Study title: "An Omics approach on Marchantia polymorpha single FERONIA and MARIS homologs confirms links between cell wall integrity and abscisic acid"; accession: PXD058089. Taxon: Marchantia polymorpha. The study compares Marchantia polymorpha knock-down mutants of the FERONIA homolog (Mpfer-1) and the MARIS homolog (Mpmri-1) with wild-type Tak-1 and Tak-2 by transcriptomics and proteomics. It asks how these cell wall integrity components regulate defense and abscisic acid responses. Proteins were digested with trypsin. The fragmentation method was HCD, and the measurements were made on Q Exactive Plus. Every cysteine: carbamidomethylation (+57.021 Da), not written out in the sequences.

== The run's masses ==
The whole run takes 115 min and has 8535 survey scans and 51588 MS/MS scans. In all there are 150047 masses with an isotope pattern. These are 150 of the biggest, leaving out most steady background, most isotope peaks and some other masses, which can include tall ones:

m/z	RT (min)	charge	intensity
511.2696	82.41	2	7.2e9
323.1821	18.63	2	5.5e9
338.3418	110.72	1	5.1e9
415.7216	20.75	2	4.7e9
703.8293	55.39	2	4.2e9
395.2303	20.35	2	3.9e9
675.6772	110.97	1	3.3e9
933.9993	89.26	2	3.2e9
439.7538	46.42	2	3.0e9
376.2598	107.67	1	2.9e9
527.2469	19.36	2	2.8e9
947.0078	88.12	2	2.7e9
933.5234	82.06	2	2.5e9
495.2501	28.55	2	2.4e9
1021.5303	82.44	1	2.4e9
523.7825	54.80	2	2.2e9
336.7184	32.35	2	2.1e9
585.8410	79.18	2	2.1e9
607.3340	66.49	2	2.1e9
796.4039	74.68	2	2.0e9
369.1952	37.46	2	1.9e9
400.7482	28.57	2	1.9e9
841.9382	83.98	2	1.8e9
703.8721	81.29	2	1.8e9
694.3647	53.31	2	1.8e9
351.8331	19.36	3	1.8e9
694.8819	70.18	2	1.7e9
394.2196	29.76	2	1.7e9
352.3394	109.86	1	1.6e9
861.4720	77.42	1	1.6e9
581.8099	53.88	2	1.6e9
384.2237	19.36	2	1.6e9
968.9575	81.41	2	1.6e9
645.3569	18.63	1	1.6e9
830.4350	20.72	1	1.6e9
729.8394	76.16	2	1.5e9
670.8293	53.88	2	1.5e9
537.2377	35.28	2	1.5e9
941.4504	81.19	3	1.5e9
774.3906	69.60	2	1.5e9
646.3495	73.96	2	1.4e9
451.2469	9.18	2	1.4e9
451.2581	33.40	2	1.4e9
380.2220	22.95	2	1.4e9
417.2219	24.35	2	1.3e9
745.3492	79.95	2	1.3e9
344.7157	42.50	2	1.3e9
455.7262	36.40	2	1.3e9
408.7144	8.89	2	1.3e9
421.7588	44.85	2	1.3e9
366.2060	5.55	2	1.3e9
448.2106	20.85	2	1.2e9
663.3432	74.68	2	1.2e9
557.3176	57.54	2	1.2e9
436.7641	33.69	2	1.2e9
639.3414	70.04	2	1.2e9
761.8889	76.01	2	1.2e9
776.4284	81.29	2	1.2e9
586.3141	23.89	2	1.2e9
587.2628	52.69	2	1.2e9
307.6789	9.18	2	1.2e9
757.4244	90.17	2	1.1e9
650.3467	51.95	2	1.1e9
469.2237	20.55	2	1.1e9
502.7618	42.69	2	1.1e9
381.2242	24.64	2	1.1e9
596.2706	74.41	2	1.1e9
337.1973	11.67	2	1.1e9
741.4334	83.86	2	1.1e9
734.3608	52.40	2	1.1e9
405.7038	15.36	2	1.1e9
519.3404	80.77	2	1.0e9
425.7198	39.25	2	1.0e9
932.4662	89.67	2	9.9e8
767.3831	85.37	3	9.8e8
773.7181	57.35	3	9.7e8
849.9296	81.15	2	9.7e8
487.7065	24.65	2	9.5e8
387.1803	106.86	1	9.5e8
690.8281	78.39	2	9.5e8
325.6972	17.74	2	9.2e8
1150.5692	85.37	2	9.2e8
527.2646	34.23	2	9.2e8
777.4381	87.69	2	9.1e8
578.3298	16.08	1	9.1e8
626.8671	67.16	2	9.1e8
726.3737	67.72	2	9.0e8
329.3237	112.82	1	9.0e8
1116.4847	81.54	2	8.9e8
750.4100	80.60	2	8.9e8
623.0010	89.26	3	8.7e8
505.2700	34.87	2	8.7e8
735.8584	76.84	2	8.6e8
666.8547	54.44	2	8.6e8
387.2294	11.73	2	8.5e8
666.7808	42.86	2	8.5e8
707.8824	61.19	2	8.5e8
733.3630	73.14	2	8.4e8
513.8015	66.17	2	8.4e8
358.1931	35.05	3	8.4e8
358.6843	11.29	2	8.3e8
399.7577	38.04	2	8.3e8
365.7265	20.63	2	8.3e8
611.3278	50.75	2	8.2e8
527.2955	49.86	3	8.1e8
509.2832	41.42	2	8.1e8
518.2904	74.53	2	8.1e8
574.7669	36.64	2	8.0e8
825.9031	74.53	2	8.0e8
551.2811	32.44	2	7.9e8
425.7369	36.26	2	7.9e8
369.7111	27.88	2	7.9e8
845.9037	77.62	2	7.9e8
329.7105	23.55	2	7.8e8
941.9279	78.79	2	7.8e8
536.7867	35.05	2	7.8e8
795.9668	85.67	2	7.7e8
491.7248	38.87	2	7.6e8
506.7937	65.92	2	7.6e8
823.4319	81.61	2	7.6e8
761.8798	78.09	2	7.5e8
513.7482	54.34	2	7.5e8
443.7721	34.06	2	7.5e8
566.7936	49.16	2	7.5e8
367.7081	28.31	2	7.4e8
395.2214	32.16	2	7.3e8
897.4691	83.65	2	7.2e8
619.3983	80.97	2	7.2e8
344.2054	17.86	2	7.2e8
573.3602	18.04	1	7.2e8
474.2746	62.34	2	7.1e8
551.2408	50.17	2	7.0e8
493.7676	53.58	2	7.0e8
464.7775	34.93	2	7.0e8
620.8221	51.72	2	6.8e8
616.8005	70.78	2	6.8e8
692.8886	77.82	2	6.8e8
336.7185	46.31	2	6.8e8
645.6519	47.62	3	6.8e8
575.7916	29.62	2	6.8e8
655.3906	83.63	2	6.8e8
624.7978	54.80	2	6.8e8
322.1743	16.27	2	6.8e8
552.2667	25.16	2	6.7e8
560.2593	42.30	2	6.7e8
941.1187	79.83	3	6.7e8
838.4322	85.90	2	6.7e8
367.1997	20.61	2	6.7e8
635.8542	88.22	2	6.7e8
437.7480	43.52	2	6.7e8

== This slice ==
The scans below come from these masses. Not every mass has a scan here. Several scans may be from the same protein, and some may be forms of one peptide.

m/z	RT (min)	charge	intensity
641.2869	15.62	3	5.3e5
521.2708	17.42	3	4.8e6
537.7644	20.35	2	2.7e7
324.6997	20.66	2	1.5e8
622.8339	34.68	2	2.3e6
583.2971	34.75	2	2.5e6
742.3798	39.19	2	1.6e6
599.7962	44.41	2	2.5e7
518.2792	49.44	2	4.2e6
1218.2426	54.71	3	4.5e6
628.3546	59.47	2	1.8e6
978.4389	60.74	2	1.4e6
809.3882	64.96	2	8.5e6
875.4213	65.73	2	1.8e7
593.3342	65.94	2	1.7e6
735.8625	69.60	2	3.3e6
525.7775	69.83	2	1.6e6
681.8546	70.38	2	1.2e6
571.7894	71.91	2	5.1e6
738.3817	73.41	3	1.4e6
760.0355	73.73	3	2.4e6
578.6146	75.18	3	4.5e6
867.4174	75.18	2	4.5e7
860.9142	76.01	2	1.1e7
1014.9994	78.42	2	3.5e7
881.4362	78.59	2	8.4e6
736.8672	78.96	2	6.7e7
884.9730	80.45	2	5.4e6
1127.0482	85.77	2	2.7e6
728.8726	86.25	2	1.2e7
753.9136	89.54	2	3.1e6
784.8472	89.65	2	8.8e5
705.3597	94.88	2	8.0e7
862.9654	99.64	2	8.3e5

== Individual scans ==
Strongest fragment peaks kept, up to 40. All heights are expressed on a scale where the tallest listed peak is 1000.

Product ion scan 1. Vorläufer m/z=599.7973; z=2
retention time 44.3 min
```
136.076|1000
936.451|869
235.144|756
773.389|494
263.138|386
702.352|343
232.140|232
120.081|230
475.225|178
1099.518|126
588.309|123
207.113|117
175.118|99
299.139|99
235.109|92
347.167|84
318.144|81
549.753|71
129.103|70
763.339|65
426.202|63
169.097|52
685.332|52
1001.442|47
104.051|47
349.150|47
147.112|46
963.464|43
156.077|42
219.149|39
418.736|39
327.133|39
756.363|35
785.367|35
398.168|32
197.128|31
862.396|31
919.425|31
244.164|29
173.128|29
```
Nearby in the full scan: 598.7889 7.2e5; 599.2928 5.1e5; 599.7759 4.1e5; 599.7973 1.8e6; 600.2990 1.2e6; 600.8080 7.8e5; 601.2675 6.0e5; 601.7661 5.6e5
What each peak is: 136.076: imm. Y, 175.118: y1, 207.113: internal-YA-CO, 232.140: y2, 235.109: internal-YA, 235.144: a2, 263.138: b2, 299.139: internal-YY-CO, 327.133: internal-YY, 347.167: y3, 349.150: internal-YAN, 398.168: internal-YYA, 426.202: b3, 475.225: y4, 588.309: y5, 685.332: y6-NH3, 702.352: y6, 756.363: y7-NH3, 773.389: y7, 919.425: y8-NH3, 936.451: y8, 1099.518: y9
Best hit: VYYANLQDGR
Est. probability: 99%
From: Protein kinase domain-containing protein (Mp_7g17560, A0AAF6C0T5)

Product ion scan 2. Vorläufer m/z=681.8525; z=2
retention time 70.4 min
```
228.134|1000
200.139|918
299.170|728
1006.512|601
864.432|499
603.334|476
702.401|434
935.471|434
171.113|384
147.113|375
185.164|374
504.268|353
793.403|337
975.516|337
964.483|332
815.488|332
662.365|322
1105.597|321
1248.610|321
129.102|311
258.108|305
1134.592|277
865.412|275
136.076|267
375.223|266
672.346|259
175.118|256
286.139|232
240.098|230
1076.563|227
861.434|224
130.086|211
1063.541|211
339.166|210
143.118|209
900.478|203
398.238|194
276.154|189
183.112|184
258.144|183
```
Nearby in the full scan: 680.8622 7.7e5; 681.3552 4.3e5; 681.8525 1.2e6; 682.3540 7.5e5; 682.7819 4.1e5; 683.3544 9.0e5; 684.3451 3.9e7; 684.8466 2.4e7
What each peak is: 129.102: y1-H2O, 130.086: y1-NH3, 143.118: a2, 147.113: y1, 171.113: b2, 258.144: a3, 276.154: y2, 286.139: b3, 375.223: y3, 504.268: y4, 603.334: y5, 672.346: precursor-H2O^2, 702.401: y6, 815.488: y7, 975.516: y8, 1076.563: y9, 1248.610: y11
Best hit: LGDTCLVVEVEK at M+1
Est. probability: 99%
From: Urease (MARPO_0026s0042, A0A2R6XAR1)

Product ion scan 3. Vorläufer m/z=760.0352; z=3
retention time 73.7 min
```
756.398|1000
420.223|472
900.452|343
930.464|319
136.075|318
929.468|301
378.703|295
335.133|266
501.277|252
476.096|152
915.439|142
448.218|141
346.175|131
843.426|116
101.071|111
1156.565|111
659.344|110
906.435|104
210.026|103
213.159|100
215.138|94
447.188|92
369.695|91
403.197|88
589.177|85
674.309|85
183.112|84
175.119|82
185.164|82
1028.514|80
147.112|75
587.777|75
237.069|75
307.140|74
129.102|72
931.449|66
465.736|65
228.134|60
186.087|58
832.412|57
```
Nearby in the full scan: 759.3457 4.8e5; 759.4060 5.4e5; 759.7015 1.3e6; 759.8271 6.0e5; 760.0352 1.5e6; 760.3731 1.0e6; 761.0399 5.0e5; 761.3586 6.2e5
What each peak is: 101.071: imm. Q, 136.075: imm. Y, 175.119: y1, 186.087: internal-QG, 228.134: internal-NL, 307.140: a4, 335.133: b4, 369.695: y7-H2O^2, 378.703: y7^2, 420.223: a5, 447.188: internal-PYGE, 448.218: b5, 501.277: y4, 659.344: y6, 674.309: internal-PYGENL, 756.398: y7, 843.426: y8, 900.452: y9, 906.435: y18-H2O^2, 915.439: y18^2, 1028.514: y10, 1156.565: y12
Best hit: GGYGLPYGENLGAQGSPGTPQTR at M+1
Est. probability: 90%
From: RRM Nup35-type domain-containing protein (AXG93_4703s1020, A0A176VRB3)

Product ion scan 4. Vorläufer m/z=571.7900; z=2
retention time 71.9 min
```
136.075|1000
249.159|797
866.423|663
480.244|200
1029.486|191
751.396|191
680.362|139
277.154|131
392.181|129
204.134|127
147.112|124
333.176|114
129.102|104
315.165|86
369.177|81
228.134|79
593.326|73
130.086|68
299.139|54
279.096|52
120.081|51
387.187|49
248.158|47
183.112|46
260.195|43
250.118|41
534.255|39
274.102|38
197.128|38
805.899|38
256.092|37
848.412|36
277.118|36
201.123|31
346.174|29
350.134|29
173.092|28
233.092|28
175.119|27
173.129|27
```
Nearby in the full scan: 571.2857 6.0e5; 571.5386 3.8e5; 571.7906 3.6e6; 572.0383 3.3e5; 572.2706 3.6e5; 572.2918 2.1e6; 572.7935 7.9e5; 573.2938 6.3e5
What each peak is: 120.081: imm. F, 129.102: y1-H2O, 130.086: y1-NH3, 136.075: imm. Y, 147.112: y1, 173.129: internal-SL-CO, 183.112: internal-SL-H2O, 201.123: internal-SL, 204.134: y2, 249.159: a2, 256.092: internal-DAS-H2O, 274.102: internal-DAS, 277.118: internal-FE, 277.154: b2, 279.096: internal-YD, 315.165: y3-H2O, 333.176: y3, 350.134: internal-YDA, 387.187: internal-DASL, 392.181: b3, 480.244: y4, 593.326: y5, 680.362: y6, 751.396: y7, 848.412: y8-H2O, 866.423: y8, 1029.486: y9
Best hit: LYDASLFEGK
Est. probability: 99%
From: Phosphatidylinositol-3,4,5-trisphosphate 3-phosphatase (AXG93_369s1460, A0A176VU73)

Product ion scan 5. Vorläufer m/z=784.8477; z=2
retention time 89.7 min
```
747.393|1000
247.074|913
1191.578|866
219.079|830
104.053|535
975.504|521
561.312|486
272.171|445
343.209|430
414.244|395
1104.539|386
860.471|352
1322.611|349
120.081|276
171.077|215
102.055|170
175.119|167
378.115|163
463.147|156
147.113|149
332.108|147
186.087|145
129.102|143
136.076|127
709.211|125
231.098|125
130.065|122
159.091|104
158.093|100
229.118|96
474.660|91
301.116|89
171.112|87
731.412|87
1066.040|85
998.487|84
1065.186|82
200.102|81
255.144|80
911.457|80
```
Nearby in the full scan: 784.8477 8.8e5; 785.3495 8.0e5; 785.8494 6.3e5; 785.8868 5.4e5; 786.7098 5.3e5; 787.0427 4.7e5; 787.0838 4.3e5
What each peak is: 102.055: imm. E, 104.053: imm. M, 120.081: imm. F, 158.093: y1-NH3, 159.091: imm. W, 175.119: y1, 219.079: a2, 229.118: internal-DI, 247.074: b2, 255.144: y2-NH3, 272.171: y2, 332.108: internal-SED, 343.209: y3, 378.115: b3, 414.244: y4, 463.147: internal-MSED, 561.312: y5, 709.211: b6, 747.393: y6, 860.471: y7, 975.504: y8, 1104.539: y9, 1191.578: y10, 1322.611: y11
Best hit: DMMSEDIWFAAPR
Est. probability: 99%
From: Phosphatidylinositol-3,4,5-trisphosphate 3-phosphatase (AXG93_369s1460, A0A176VU73)

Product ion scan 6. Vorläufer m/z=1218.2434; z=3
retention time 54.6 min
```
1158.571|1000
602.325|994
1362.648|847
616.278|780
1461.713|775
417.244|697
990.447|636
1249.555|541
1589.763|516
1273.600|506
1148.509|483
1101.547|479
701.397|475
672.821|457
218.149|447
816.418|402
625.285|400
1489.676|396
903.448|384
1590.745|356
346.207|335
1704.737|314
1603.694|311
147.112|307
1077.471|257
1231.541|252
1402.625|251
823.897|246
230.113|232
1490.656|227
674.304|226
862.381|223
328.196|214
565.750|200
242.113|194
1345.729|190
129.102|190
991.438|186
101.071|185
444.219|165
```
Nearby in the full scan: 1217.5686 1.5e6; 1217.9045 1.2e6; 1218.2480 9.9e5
What each peak is: 101.071: imm. Q, 129.102: y1-H2O, 147.112: y1, 218.149: y2, 230.113: internal-TQ, 328.196: y3-H2O, 346.207: y3, 417.244: y4, 444.219: b4, 565.750: b11-H2O^2, 602.325: y6, 616.278: b12-H2O^2, 625.285: b12^2, 672.821: b13-H2O^2, 674.304: b6, 701.397: y7, 816.418: y8, 823.897: b16^2, 862.381: b8, 903.448: y9, 990.447: b9, 1077.471: b10, 1101.547: y11, 1148.509: b11, 1158.571: y12, 1231.541: b12-H2O, 1249.555: b12, 1273.600: y13, 1362.648: b13, 1402.625: y14, 1461.713: b14, 1489.676: y15, 1589.763: b15, 1603.694: y16, 1704.737: y17
Best hit: SRAEETSTQSATIVQGATQTNSEDGPTSDVGQAQAK at M+2
Est. probability: 98%
From: Phosphatidylinositol-3,4,5-trisphosphate 3-phosphatase (AXG93_369s1460, A0A176VU73)

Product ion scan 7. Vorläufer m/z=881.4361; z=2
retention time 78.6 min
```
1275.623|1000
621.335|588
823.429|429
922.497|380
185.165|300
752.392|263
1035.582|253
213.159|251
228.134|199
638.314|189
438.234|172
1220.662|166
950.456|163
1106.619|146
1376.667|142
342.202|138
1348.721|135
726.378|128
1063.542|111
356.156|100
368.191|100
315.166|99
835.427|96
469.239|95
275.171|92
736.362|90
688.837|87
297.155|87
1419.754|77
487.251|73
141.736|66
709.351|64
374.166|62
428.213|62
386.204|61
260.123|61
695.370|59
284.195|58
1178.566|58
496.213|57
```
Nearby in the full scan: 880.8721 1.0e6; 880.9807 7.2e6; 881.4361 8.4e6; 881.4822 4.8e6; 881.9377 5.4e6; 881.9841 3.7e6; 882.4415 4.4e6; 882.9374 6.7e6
What each peak is: 228.134: b2, 260.123: internal-SAT, 297.155: b3-H2O, 315.166: b3, 368.191: b4-H2O, 374.166: internal-NSAT, 386.204: b4, 469.239: b5-H2O, 487.251: b5, 621.335: y5, 638.314: y11^2, 688.837: y12^2, 736.362: y6, 835.427: y7, 950.456: y8, 1063.542: y9, 1178.566: y10, 1275.623: y11, 1376.667: y12
Best hit: LNSATPDIDVDPTTFR
Est. probability: 99%
From: Urease (MARPO_0026s0042, A0A2R6XAR1)
Looks chimeric with: VIEAGANALVAGSAVYGAK/2 at m/z 880.98, with 213.159: b2, 275.171: y3, 342.202: b3, 438.234: y4, 695.370: y7, 726.378: b8, 752.392: y8, 823.429: y9, 922.497: y10, 1035.582: y11, 1106.619: y12, 1220.662: y13, 1348.721: y15, 1419.754: y16

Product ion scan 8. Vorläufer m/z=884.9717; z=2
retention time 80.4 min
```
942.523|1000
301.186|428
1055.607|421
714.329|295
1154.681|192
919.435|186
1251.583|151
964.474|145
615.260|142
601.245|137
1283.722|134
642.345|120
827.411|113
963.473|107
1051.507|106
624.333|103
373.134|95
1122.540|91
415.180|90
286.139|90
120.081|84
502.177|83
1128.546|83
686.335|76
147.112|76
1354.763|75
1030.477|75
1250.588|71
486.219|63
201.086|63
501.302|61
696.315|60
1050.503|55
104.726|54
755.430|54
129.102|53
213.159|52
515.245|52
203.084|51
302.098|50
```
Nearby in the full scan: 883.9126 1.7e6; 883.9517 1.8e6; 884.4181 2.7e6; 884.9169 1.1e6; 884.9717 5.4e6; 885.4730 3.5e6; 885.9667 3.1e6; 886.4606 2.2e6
What each peak is: 129.102: y1-H2O, 147.112: y1, 201.086: internal-EA, 213.159: internal-VL, 286.139: b3, 301.186: y3, 302.098: internal-GDE, 373.134: internal-GDEA, 415.180: b4, 486.219: b5, 501.302: y5, 615.260: b6, 686.335: a7, 696.315: b7-H2O, 714.329: b7, 827.411: b8, 942.523: y10, 1055.607: y11, 1154.681: y12, 1283.722: y13, 1354.763: y14
Best hit: IGDEAEVLPSSGLSLPGK
Est. probability: 99%
From: Urease (MARPO_0026s0042, A0A2R6XAR1)

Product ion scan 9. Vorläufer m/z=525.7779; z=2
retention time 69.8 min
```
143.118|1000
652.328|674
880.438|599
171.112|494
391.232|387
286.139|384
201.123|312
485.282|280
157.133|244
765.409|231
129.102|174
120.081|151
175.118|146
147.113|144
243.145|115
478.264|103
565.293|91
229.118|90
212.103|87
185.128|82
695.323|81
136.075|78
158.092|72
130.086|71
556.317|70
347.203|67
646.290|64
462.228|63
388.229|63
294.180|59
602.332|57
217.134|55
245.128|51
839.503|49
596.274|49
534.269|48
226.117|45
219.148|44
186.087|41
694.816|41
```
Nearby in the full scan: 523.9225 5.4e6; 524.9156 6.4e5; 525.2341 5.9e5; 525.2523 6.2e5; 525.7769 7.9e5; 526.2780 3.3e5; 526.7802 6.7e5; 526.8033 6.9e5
What each peak is: 120.081: imm. F, 129.102: y1-H2O, 130.086: y1-NH3, 143.118: a2, 147.113: y1, 171.112: b2, 201.123: internal-IS, 217.134: internal-PF-CO, 229.118: internal-LD, 245.128: internal-PF, 286.139: b3, 294.180: y2, 391.232: y3, 478.264: y4, 565.293: y5, 652.328: y6, 765.409: y7, 880.438: y8
Best hit: GLDISSSPFK
Est. probability: 99%
From: Uncharacterized protein (AXG93_2752s1900, A0A176VTR3)

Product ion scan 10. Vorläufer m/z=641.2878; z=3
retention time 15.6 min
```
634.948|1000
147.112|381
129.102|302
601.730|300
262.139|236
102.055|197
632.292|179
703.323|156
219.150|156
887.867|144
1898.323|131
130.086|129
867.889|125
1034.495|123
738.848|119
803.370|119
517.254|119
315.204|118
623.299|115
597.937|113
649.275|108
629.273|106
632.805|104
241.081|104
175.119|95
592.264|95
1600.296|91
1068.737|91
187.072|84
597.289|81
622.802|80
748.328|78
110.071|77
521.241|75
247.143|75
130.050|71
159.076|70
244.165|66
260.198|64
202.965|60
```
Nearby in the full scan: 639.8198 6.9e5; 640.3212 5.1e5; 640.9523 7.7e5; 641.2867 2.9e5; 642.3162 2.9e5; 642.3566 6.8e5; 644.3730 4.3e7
What each peak is: 102.055: a1, 129.102: y1-H2O, 130.086: y1-NH3, 147.112: y1, 159.076: a2, 187.072: b2, 262.139: y2, 597.937: y16^3, 634.948: precursor-H2O^3, 649.275: y6, 703.323: y12^2, 738.848: y13^2, 803.370: y14^2, 867.889: y15^2, 887.867: b16^2
Best hit: EGEEAKREEDVGSNEDK at M+1
Est. probability: 99%
From: Rieske domain-containing protein (Mp_7g01120, A0AAF6BUY4)

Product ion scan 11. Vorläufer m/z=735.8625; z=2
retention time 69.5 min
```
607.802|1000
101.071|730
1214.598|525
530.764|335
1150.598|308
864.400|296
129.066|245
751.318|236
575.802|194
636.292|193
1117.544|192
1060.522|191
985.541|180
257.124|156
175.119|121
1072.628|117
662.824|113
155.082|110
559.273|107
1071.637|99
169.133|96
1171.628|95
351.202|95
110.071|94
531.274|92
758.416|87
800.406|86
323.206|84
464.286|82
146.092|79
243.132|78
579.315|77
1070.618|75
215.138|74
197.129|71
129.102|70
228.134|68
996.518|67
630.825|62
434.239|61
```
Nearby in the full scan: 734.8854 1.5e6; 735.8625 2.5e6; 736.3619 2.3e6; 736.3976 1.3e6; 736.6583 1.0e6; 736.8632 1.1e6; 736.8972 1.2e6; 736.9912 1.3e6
What each peak is: 101.071: a2, 129.066: b2, 155.082: internal-PG, 169.133: internal-PV-CO, 175.119: y1, 197.129: internal-PV, 257.124: b3, 351.202: internal-PGPV, 464.286: internal-PGPVL, 530.764: y8^2, 559.273: y9^2, 575.802: y10-CH4SO^2, 579.315: internal-PGPVLD, 607.802: y10^2, 636.292: y4, 662.824: y11-H2O^2, 751.318: y5, 800.406: y6-CH4SO, 864.400: y6, 996.518: y8-CH4SO, 1060.522: y8, 1117.544: y9, 1150.598: y10-CH4SO, 1214.598: y10
Best hit: GAQPGPVLDWM[Oxidation]QR
Est. probability: 99%
From: Protein kinase domain-containing protein (Mp_7g17560, A0AAF6C0T5)

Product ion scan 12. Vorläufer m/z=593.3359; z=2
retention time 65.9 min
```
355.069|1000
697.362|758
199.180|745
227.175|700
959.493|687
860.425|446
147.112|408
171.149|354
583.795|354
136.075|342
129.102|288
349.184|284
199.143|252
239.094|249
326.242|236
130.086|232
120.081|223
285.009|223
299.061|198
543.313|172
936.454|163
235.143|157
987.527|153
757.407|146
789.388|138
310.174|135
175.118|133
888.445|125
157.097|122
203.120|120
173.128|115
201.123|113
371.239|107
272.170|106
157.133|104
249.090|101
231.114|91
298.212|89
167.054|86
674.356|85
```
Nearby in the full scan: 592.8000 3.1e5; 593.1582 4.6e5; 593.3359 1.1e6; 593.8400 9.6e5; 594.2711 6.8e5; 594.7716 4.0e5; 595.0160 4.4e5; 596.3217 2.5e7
What each peak is: 129.102: y1-H2O, 130.086: y1-NH3, 147.112: y1, 171.149: a2, 199.143: b2, 201.123: y2-NH3, 298.212: b3, 543.313: y5, 757.407: y7, 888.445: y8
Best hit: VVVMVDPVEAK
Est. probability: 75%
From: Uncharacterized protein (AXG93_3884s1280, A0A176WBH1), if the peptide is right

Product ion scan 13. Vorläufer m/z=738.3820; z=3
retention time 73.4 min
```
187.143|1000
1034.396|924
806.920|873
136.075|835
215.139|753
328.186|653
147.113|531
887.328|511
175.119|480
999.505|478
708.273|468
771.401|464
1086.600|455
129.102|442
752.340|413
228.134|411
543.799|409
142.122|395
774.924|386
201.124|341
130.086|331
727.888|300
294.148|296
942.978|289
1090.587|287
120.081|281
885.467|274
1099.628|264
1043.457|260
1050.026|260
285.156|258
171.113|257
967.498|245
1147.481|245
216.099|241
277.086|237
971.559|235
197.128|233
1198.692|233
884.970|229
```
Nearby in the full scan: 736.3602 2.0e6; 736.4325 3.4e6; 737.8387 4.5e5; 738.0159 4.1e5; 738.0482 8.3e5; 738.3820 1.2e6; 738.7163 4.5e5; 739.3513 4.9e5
What each peak is: 129.102: y1-H2O, 130.086: y1-NH3, 147.113: y1, 171.113: internal-VA, 187.143: a2, 197.128: b2-H2O, 215.139: b2, 216.099: internal-TGG, 228.134: internal-GVA, 294.148: y2, 543.799: y9^2, 727.888: y13^2, 771.401: y14^2, 774.924: y15-CH4SO^2, 806.920: y15^2, 884.970: y17^2, 885.467: y17^2+i, 967.498: y20-CH4SO^2, 999.505: y20^2, 1050.026: y21^2, 1086.600: y9
Best hit: ITGGN[Deamidated]GVASGPVDPSRLPEIM[Oxidation]K at M+1
Est. probability: 90%
From: Urease (MARPO_0026s0042, A0A2R6XAR1)

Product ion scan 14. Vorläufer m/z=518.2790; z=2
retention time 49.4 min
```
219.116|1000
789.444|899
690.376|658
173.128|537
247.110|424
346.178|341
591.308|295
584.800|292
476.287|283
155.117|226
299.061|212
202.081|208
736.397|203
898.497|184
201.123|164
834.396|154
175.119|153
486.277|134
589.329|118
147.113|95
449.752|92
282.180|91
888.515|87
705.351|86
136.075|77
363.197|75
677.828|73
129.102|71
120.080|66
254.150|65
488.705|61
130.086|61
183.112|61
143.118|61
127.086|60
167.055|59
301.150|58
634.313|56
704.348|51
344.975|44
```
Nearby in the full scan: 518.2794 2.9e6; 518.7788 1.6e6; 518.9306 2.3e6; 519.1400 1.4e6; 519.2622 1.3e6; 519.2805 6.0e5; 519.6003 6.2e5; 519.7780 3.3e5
What each peak is: 173.128: internal-IS-CO, 175.119: y1, 183.112: b2-CH4SO, 201.123: internal-IS, 219.116: a2, 247.110: b2, 282.180: b3-CH4SO, 346.178: b3, 363.197: y3, 486.277: precursor-CH4SO^2, 591.308: y5, 690.376: y6, 789.444: y7, 888.515: y8
Best hit: M[Oxidation]VVVDISTR
Est. probability: 99%
From: Thioredoxin domain-containing protein (AXG93_2528s1030, A0A176WNK5)

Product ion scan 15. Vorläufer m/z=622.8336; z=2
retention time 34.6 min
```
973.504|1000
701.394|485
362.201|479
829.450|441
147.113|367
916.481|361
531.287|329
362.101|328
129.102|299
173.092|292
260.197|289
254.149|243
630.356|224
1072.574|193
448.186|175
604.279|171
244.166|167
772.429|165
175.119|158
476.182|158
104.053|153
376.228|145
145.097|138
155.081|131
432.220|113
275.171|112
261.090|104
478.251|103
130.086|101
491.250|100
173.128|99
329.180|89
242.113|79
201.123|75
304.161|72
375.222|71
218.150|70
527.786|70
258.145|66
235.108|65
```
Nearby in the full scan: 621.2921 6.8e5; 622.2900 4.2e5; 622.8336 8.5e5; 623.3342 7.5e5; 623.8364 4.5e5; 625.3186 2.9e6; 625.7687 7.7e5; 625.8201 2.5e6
What each peak is: 145.097: a2, 155.081: b2-H2O, 173.092: b2, 173.128: internal-TV-CO, 175.119: y1, 201.123: internal-TV, 244.166: a3, 254.149: b3-H2O, 258.145: internal-TVG, 304.161: y2, 329.180: b4, 432.220: y3, 478.251: y10-H2O^2, 527.786: y11-H2O^2, 531.287: y4, 630.356: y5, 701.394: y6, 772.429: y7, 829.450: y8, 916.481: y9, 973.504: y10, 1072.574: y11
Best hit: ATVGSGAAVVQER
Est. probability: 99%
From: Acyl-[acyl-carrier-protein] hydrolase (AXG93_2566s1040, A0A176VDC1)

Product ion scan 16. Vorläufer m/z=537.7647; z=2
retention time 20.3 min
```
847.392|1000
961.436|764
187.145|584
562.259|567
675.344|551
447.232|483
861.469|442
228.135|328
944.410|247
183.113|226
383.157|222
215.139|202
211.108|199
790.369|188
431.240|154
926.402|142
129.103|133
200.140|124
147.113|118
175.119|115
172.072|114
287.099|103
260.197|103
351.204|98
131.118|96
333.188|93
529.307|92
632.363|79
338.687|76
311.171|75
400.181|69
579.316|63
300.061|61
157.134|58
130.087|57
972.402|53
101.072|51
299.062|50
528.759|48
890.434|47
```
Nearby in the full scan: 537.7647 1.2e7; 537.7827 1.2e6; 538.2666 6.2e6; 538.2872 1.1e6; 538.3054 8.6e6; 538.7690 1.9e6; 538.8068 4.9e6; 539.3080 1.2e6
What each peak is: 172.072: internal-NG, 175.119: y1, 200.140: a2, 211.108: b2-NH3, 228.135: b2, 287.099: internal-NGD, 333.188: y3, 383.157: b4-NH3, 400.181: b4, 447.232: y4, 528.759: precursor-H2O^2, 562.259: y5, 675.344: y6, 790.369: y7, 847.392: y8, 944.410: y9-NH3, 961.436: y9
Best hit: INGDIDNGTR
Est. probability: 99%
From: Thioredoxin domain-containing protein (AXG93_2528s1030, A0A176WNK5)

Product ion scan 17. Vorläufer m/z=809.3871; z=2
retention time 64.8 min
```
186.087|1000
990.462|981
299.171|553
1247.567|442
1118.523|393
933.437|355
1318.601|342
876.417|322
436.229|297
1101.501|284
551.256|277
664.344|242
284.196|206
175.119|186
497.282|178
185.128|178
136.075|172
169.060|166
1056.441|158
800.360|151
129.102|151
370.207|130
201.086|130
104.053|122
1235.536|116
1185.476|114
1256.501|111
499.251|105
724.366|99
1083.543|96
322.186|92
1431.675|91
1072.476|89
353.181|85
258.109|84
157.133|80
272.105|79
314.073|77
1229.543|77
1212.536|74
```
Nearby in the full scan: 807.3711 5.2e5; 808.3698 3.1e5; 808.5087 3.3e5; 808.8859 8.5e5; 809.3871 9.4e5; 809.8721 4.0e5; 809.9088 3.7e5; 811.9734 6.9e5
What each peak is: 157.133: internal-LA-CO, 169.060: b2-NH3, 175.119: y1, 185.128: internal-LA, 186.087: b2, 201.086: internal-AE, 258.109: internal-EQ, 299.171: b3, 322.186: y2, 353.181: b4-NH3, 370.207: b4, 436.229: y3, 499.251: b5, 551.256: y4, 664.344: y5, 876.417: y7, 933.437: y8, 990.462: y9, 1101.501: y10-NH3, 1118.523: y10, 1229.543: y11-H2O, 1247.567: y11, 1318.601: y12, 1431.675: y13
Best hit: GQLAEQGGPDIDNFR at M+1
Est. probability: 99%
From: Urease (MARPO_0026s0042, A0A2R6XAR1)

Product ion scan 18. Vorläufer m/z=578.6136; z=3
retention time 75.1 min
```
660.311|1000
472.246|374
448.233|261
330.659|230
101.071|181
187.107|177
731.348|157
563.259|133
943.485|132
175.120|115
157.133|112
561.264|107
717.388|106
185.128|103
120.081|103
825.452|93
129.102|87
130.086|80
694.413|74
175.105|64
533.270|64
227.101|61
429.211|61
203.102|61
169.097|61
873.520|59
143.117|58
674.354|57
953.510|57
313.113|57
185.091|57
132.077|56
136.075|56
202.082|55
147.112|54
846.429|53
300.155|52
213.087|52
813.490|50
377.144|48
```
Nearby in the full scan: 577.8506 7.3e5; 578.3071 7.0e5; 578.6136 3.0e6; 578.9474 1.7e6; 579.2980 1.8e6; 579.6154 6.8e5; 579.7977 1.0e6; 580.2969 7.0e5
What each peak is: 101.071: imm. Q, 120.081: imm. F, 157.133: a2, 169.097: internal-AP, 175.120: y1, 185.091: internal-PD-CO, 185.128: b2, 202.082: internal-SN, 213.087: internal-PD, 300.155: b3, 330.659: y6^2, 377.144: internal-DFN, 429.211: b4-H2O, 448.233: y4, 533.270: a5, 561.264: b5, 563.259: y5, 660.311: y6, 674.354: b6, 731.348: y7
Best hit: IADFNLSNQAPDMAAR
Est. probability: 99%
From: Protein kinase domain-containing protein (Mp_7g17560, A0AAF6C0T5)

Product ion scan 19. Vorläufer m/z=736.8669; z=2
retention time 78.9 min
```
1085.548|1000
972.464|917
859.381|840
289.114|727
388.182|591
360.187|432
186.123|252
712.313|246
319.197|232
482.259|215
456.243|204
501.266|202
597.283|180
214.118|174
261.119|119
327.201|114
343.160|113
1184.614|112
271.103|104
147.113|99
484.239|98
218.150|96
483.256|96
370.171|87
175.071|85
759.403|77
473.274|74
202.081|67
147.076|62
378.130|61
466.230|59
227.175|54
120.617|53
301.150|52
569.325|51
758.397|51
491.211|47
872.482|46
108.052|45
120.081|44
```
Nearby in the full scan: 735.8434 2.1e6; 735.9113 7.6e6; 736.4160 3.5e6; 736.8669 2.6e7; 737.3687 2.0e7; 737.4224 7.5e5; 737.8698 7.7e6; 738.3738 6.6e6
What each peak is: 120.081: imm. F, 147.076: a2, 147.113: y1, 175.071: b2, 186.123: internal-NV-CO, 202.081: internal-SN, 214.118: internal-NV, 218.150: y2, 227.175: internal-LL, 261.119: a3, 271.103: b3-H2O, 289.114: b3, 301.150: internal-SNV, 319.197: y3, 327.201: internal-NVL, 360.187: a4, 370.171: b4-H2O, 378.130: internal-FDD, 388.182: b4, 473.274: a5, 482.259: y4, 483.256: b5-H2O, 484.239: b5-NH3, 491.211: internal-LFDD, 501.266: b5, 597.283: y5, 712.313: y6, 859.381: y7, 972.464: y8, 1085.548: y9, 1184.614: y10
Best hit: SSNVLLFDDYTAK
Est. probability: 99%
From: Protein kinase domain-containing protein (Mp_7g17560, A0AAF6C0T5)

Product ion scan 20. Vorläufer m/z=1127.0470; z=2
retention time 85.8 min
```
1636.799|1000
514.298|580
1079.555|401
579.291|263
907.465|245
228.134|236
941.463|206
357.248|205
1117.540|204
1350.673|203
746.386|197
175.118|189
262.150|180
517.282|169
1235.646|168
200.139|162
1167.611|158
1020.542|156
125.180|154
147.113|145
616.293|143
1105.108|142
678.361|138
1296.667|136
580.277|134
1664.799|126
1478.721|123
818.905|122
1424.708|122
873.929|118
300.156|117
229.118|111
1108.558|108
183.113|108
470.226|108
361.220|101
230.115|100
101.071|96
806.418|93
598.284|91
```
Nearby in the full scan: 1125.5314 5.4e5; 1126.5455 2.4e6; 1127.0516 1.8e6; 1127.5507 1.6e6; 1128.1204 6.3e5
What each peak is: 101.071: imm. Q, 175.118: y1, 200.139: internal-QV-CO, 228.134: internal-QV, 229.118: b2, 230.115: internal-TQ, 262.150: y2, 300.156: b3, 361.220: y3, 470.226: b5-H2O, 579.291: y5, 598.284: b6-H2O, 616.293: b6, 678.361: y6, 806.418: y7, 818.905: y14^2, 873.929: y15-H2O^2, 907.465: y8, 1020.542: y9, 1117.540: precursor-H2O^2, 1167.611: y10, 1296.667: y11, 1424.708: y12, 1636.799: y14
Best hit: LDASTQPDQEFLTQVSMVSR at M+1
Est. probability: 99%
From: Protein kinase domain-containing protein (Mp_7g17560, A0AAF6C0T5)

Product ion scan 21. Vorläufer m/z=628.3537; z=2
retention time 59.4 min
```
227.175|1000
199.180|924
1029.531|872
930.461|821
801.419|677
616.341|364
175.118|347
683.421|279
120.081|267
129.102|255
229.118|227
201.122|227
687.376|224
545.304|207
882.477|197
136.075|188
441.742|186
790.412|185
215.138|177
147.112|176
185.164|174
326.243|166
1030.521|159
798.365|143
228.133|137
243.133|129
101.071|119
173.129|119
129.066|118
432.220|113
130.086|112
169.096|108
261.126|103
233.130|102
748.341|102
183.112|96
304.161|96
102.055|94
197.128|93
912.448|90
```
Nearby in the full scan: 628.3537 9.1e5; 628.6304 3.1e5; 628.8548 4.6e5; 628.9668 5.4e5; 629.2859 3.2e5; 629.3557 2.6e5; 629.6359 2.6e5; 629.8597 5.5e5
What each peak is: 101.071: imm. Q, 102.055: imm. E, 175.118: y1, 199.180: a2, 201.122: internal-VE-CO, 227.175: b2, 229.118: internal-VE, 304.161: y2, 326.243: b3, 432.220: y3, 545.304: y4, 616.341: y5, 687.376: y6, 801.419: y7, 912.448: y8-H2O, 930.461: y8, 1029.531: y9
Best hit: LLVENAALQER
Est. probability: 99%
From: Uncharacterized protein (AXG93_2752s1900, A0A176VTR3)

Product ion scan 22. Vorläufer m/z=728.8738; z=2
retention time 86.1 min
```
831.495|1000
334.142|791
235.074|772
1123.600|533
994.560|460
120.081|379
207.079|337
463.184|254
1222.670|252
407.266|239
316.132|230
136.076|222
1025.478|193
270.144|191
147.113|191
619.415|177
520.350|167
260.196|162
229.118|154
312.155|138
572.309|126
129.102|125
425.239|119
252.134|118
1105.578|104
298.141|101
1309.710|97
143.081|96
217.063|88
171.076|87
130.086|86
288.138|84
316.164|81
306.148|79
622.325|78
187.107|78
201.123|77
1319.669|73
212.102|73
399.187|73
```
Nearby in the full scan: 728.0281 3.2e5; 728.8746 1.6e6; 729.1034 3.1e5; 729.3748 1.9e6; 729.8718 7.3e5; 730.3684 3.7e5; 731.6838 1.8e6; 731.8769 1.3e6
What each peak is: 120.081: imm. F, 129.102: y1-H2O, 130.086: y1-NH3, 136.076: imm. Y, 147.113: y1, 171.076: b2-CH4SO, 187.107: internal-SV, 201.123: internal-VE-CO, 207.079: a2, 217.063: b2-H2O, 229.118: internal-VE, 235.074: b2, 260.196: y2, 270.144: b3-CH4SO, 306.148: a3, 312.155: internal-PDV, 316.132: b3-H2O, 334.142: b3, 399.187: b4-CH4SO, 407.266: y3, 425.239: internal-PDVL, 463.184: b4, 520.350: y4, 572.309: internal-PDVLF, 619.415: y5, 831.495: y7, 994.560: y8, 1123.600: y9, 1222.670: y10, 1309.710: y11
Best hit: M[Oxidation]SVEYPDVLFLK
Est. probability: 99%
From: Thioredoxin domain-containing protein (AXG93_2528s1030, A0A176WNK5)

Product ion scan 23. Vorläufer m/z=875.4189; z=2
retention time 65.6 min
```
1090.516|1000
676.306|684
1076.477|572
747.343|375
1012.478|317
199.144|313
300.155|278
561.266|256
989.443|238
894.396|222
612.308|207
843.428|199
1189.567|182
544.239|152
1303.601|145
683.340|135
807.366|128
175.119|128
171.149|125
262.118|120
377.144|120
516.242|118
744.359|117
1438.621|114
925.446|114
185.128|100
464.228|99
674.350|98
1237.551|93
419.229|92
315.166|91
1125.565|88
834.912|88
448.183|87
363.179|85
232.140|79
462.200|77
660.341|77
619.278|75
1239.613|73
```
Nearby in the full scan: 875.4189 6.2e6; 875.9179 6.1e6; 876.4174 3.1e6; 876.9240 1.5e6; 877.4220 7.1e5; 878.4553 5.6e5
Against scan 18, the neutral mass is about 16.00 Da heavier. The peaks in common include that scan's b2, b3, b5, b6 and y1. Shifted by that mass: that scan's y4 to 464.228, y6 to 676.306, y7 to 747.343.
What each peak is: 175.119: y1, 185.128: b2, 262.118: internal-FN, 300.155: b3, 315.166: internal-NLS, 377.144: internal-DFN, 448.183: internal-ADFN, 464.228: y4, 544.239: b5-NH3, 561.266: b5, 612.308: y6-CH4SO, 674.350: b6, 676.306: y6, 683.340: y7-CH4SO, 744.359: b7-NH3, 747.343: y7, 925.446: y9-CH4SO, 989.443: y9, 1012.478: y10-CH4SO, 1076.477: y10, 1125.565: y11-CH4SO, 1189.567: y11, 1239.613: y12-CH4SO, 1303.601: y12
Best hit: IADFNLSNQAPDM[Oxidation]AAR
Est. probability: 99%
From: Protein kinase domain-containing protein (Mp_7g17560, A0AAF6C0T5)

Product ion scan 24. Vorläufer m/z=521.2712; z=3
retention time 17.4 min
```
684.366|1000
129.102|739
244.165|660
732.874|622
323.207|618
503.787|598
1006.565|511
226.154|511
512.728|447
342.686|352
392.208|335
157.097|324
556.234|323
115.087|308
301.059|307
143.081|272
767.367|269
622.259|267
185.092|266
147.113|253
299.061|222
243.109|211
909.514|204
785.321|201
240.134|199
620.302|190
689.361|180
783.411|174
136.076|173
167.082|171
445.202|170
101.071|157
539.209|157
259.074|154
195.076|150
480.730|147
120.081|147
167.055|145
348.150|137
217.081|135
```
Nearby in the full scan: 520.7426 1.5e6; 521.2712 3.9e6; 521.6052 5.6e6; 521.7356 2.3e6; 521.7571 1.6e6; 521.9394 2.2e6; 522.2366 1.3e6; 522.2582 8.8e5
What each peak is: 101.071: imm. Q, 129.102: y1-H2O, 147.113: y1, 157.097: a2, 167.082: b2-H2O, 185.092: b2, 217.081: internal-SE, 226.154: y2-H2O, 243.109: internal-NQ, 244.165: y2, 323.207: internal-PPK, 342.686: y7^2, 503.787: y10^2, 539.209: b5-NH3, 556.234: b5, 684.366: y7, 689.361: y13^2, 732.874: y14^2, 909.514: y9, 1006.565: y10
Best hit: PSENQPPKPGGQTPK
Est. probability: 99%
From: Protein kinase domain-containing protein (Mp_7g17560, A0AAF6C0T5)

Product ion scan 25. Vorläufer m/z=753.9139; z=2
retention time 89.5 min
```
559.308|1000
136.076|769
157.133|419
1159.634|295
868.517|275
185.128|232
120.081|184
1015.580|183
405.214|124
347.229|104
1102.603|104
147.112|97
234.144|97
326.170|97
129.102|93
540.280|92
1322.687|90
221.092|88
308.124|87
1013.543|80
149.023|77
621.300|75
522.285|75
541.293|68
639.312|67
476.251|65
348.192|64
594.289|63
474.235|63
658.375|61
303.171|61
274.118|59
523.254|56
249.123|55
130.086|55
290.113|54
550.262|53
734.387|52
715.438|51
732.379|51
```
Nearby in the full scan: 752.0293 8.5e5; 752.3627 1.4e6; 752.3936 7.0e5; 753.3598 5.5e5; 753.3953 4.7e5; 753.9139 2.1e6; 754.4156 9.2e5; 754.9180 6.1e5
What each peak is: 120.081: imm. F, 129.102: y1-H2O, 130.086: y1-NH3, 136.076: imm. Y, 147.112: y1, 157.133: a2, 185.128: b2, 221.092: internal-YG, 234.144: y2, 290.113: internal-YGS-H2O, 308.124: internal-YGS, 326.170: internal-PDL, 347.229: y3, 348.192: b3, 405.214: b4, 474.235: b5-H2O, 541.293: y5-H2O, 559.308: y5, 621.300: b6-H2O, 639.312: b6, 658.375: y6, 734.387: b7-H2O, 868.517: y8, 1015.580: y9, 1102.603: y10, 1159.634: y11, 1322.687: y12
Best hit: ALYGSFLPVPDLSK
Est. probability: 99%
From: Urease (MARPO_0026s0042, A0A2R6XAR1)

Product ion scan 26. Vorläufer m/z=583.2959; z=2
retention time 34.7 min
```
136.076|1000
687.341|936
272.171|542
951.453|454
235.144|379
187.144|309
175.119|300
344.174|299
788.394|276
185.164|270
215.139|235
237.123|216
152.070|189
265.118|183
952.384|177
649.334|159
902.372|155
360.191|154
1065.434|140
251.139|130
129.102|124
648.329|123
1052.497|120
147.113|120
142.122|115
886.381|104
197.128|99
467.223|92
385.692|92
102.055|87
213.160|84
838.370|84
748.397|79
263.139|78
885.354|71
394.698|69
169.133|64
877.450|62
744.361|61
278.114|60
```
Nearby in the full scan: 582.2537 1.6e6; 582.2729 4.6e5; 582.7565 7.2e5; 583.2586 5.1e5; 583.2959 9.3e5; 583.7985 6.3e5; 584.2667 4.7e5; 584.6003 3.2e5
What each peak is: 136.076: imm. Y, 175.119: y1, 187.144: a2, 197.128: b2-H2O, 215.139: b2, 237.123: internal-TY-CO, 265.118: internal-TY, 344.174: y6^2, 360.191: b3-H2O, 385.692: y7-H2O^2, 394.698: y7^2, 467.223: y8-H2O^2, 687.341: y6, 788.394: y7, 951.453: y8, 1052.497: y9
Best hit: LTYTPTQADR
Est. probability: 99%
From: Rieske domain-containing protein (Mp_7g01120, A0AAF6BUY4)

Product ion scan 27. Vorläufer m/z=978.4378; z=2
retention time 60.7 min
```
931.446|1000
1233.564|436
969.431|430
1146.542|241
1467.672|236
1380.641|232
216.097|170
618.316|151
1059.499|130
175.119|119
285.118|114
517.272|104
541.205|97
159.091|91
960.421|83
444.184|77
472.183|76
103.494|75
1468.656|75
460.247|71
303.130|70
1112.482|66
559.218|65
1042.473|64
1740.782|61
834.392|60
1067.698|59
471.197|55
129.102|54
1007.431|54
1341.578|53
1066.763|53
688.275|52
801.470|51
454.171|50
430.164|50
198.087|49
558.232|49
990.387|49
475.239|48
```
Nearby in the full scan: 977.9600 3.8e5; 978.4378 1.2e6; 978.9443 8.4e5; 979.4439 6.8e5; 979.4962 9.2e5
What each peak is: 159.091: imm. W, 175.119: y1, 198.087: b2-H2O, 216.097: b2, 285.118: b3-H2O, 303.130: b3, 460.247: y4, 471.197: b4-H2O, 472.183: b4-NH3, 517.272: y5, 558.232: b5-H2O, 559.218: b5-NH3, 618.316: y6, 834.392: y8, 931.446: y9, 969.431: precursor-H2O^2, 1007.431: b9-H2O, 1042.473: y10-NH3, 1059.499: y10, 1146.542: y11, 1233.564: y12, 1380.641: y13, 1467.672: y14, 1740.782: y16
Best hit: QSSWSFSSQPSETGPTSR
Est. probability: 99%
From: RRM Nup35-type domain-containing protein (AXG93_4703s1020, A0A176VRB3)

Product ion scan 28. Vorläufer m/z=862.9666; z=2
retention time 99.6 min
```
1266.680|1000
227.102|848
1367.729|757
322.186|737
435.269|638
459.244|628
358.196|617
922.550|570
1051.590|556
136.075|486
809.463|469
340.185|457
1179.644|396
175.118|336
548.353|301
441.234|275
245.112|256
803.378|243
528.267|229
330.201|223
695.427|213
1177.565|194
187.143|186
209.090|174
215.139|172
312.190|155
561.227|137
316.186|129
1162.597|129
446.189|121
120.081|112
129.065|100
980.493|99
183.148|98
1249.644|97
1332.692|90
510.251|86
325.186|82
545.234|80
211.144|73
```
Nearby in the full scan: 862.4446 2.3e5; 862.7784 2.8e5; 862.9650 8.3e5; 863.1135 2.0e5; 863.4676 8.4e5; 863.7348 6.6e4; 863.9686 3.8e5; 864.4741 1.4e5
What each peak is: 120.081: imm. F, 175.118: y1, 187.143: internal-TL-CO, 215.139: internal-TL, 227.102: b2-H2O, 245.112: b2, 316.186: internal-TLT, 322.186: y2, 330.201: a3, 340.185: b3-H2O, 358.196: b3, 435.269: y3, 441.234: b4-H2O, 446.189: internal-TSQE, 459.244: b4, 528.267: b5-H2O, 548.353: y4, 695.427: y5, 803.378: b7, 809.463: y6, 922.550: y7, 1051.590: y8, 1177.565: b10, 1179.644: y9, 1249.644: y10-NH3, 1266.680: y10, 1367.729: y11
Best hit: [Acetyl]-TTLTSQELNFLIFR
Est. probability: 99%
From: LisH domain-containing protein (Mp_6g00250, A0AAF6BLZ7)

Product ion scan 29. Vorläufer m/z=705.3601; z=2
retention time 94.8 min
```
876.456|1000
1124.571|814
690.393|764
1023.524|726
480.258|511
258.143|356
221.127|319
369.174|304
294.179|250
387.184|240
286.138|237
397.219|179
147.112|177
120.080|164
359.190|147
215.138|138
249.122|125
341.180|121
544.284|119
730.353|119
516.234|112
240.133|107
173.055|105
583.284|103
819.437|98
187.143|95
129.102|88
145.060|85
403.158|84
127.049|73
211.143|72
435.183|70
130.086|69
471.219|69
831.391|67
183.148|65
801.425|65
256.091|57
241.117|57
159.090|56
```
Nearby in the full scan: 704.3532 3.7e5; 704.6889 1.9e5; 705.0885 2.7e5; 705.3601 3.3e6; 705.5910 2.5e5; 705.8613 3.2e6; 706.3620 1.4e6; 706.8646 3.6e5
What each peak is: 120.080: imm. F, 129.102: y1-H2O, 130.086: y1-NH3, 145.060: a2, 147.112: y1, 159.090: imm. W, 173.055: b2, 183.148: internal-PI-CO, 187.143: internal-IT-CO, 211.143: internal-PI, 215.138: internal-IT, 221.127: internal-TF-CO, 249.122: internal-TF, 258.143: a3, 286.138: b3, 294.179: y2, 359.190: a4, 369.174: b4-H2O, 387.184: b4, 397.219: internal-PIW, 435.183: internal-TFGE, 480.258: y3, 690.393: y5, 801.425: y6-H2O, 819.437: y6, 876.456: y7, 1023.524: y8, 1124.571: y9
Best hit: N[Deamidated]GITFGEPIWFK
Est. probability: 98%
From: Chlorophyll a-b binding protein, chloroplastic (AXG93_2886s1110, A0A176WMR9)

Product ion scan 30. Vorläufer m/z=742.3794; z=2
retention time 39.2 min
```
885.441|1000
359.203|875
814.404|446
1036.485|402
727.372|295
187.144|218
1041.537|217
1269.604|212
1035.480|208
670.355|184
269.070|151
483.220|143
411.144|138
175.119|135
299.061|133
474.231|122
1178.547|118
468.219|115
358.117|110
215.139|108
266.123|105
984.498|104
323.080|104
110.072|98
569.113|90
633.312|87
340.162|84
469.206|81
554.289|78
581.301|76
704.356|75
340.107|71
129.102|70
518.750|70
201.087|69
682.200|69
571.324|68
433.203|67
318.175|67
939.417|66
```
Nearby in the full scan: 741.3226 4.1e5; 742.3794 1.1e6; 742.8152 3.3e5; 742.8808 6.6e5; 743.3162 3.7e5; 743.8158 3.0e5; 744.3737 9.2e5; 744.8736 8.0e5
What each peak is: 175.119: y1, 187.144: a2, 215.139: b2, 359.203: y3, 474.231: y4, 483.220: b6-NH3, 581.301: b7-H2O, 670.355: b8, 727.372: y7, 814.404: b10, 885.441: y9, 1041.537: y11
Best hit: ITGGNGVASGPVDPSR
Est. probability: 99%
From: Urease (MARPO_0026s0042, A0A2R6XAR1)

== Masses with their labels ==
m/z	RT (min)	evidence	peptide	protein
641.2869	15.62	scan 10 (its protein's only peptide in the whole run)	EGEEAKREEDVGSNEDK at M+1	Rieske domain-containing protein (A0AAF6BUY4) (rests on one peptide)
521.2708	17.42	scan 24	PSENQPPKPGGQTPK	Protein kinase domain-containing protein (A0AAF6C0T5)
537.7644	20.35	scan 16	INGDIDNGTR	Thioredoxin domain-containing protein (A0A176WNK5)
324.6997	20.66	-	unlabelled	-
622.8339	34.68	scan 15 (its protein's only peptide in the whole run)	ATVGSGAAVVQER	Acyl-[acyl-carrier-protein] hydrolase (A0A176VDC1) (rests on one peptide)
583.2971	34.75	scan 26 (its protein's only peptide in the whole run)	LTYTPTQADR	Rieske domain-containing protein (A0AAF6BUY4) (rests on one peptide)
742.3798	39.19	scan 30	ITGGNGVASGPVDPSR	Urease (A0A2R6XAR1)
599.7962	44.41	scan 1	VYYANLQDGR	Protein kinase domain-containing protein (A0AAF6C0T5)
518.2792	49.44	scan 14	M[Oxidation]VVVDISTR	Thioredoxin domain-containing protein (A0A176WNK5)
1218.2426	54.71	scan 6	SRAEETSTQSATIVQGATQTNSEDGPTSDVGQAQAK at M+2	Phosphatidylinositol-3,4,5-trisphosphate 3-phosphatase (A0A176VU73)
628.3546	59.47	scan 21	LLVENAALQER	Uncharacterized protein (A0A176VTR3)
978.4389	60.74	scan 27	QSSWSFSSQPSETGPTSR	RRM Nup35-type domain-containing protein (A0A176VRB3)
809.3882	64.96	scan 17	GQLAEQGGPDIDNFR at M+1	Urease (A0A2R6XAR1)
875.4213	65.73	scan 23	IADFNLSNQAPDM[Oxidation]AAR	Protein kinase domain-containing protein (A0AAF6C0T5)
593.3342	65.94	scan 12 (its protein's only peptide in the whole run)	VVVMVDPVEAK (uncertain)	Uncharacterized protein (A0A176WBH1), if the peptide is right (rests on one peptide)
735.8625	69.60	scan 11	GAQPGPVLDWM[Oxidation]QR	Protein kinase domain-containing protein (A0AAF6C0T5)
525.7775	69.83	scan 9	GLDISSSPFK	Uncharacterized protein (A0A176VTR3)
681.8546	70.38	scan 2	LGDTCLVVEVEK at M+1	Urease (A0A2R6XAR1)
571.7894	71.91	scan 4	LYDASLFEGK	Phosphatidylinositol-3,4,5-trisphosphate 3-phosphatase (A0A176VU73)
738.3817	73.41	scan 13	ITGGN[Deamidated]GVASGPVDPSRLPEIM[Oxidation]K at M+1	Urease (A0A2R6XAR1)
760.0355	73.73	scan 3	GGYGLPYGENLGAQGSPGTPQTR at M+1	RRM Nup35-type domain-containing protein (A0A176VRB3)
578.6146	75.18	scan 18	IADFNLSNQAPDMAAR	Protein kinase domain-containing protein (A0AAF6C0T5)
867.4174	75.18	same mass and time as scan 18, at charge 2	IADFNLSNQAPDMAAR	Protein kinase domain-containing protein (A0AAF6C0T5)
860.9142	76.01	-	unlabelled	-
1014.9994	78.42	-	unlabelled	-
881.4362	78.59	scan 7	LNSATPDIDVDPTTFR	Urease (A0A2R6XAR1)
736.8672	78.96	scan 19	SSNVLLFDDYTAK	Protein kinase domain-containing protein (A0AAF6C0T5)
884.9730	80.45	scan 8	IGDEAEVLPSSGLSLPGK	Urease (A0A2R6XAR1)
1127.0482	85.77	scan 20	LDASTQPDQEFLTQVSMVSR at M+1	Protein kinase domain-containing protein (A0AAF6C0T5)
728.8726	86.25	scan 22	M[Oxidation]SVEYPDVLFLK	Thioredoxin domain-containing protein (A0A176WNK5)
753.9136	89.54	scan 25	ALYGSFLPVPDLSK	Urease (A0A2R6XAR1)
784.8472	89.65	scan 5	DMMSEDIWFAAPR	Phosphatidylinositol-3,4,5-trisphosphate 3-phosphatase (A0A176VU73)
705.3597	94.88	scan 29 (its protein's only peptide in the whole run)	N[Deamidated]GITFGEPIWFK	Chlorophyll a-b binding protein, chloroplastic (A0A176WMR9) (rests on one peptide)
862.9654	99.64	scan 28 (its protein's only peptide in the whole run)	[Acetyl]-TTLTSQELNFLIFR	LisH domain-containing protein (A0AAF6BLZ7) (rests on one peptide)

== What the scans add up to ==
- Scans 1, 11, 18, 19, 20, 23 and 24: 6 peptides of Protein kinase domain-containing protein (Mp_7g17560, A0AAF6C0T5). These scans cover residues 39-53, 88-97, 104-123, 166-178 and 207-235 of its 369 residues.
- Scans 2, 7, 8, 13, 17, 25 and 30: 7 peptides of Urease (MARPO_0026s0042, A0A2R6XAR1). These scans cover residues 110-123, 130-147, 225-246, 295-306, 661-675 and 803-818 of its 843 residues.
- Scans 3 and 27: 2 peptides of RRM Nup35-type domain-containing protein (AXG93_4703s1020, A0A176VRB3). These scans cover residues 221-243 and 425-442 of its 465 residues.
- Scans 4, 5 and 6: 3 peptides of Phosphatidylinositol-3,4,5-trisphosphate 3-phosphatase (AXG93_369s1460, A0A176VU73). These scans cover residues 239-248, 397-409 and 491-526 of its 746 residues.
- Scans 9 and 21: 2 peptides of Uncharacterized protein (AXG93_2752s1900, A0A176VTR3). These scans cover residues 554-563 and 594-604 of its 735 residues.
- Scans 10 and 26: 2 peptides of Rieske domain-containing protein (Mp_7g01120, A0AAF6BUY4). These scans cover residues 115-131 and 456-465 of its 587 residues.
- Scans 14, 16 and 22: 3 peptides of Thioredoxin domain-containing protein (AXG93_2528s1030, A0A176WNK5). These scans cover residues 114-122 and 137-158 of its 209 residues.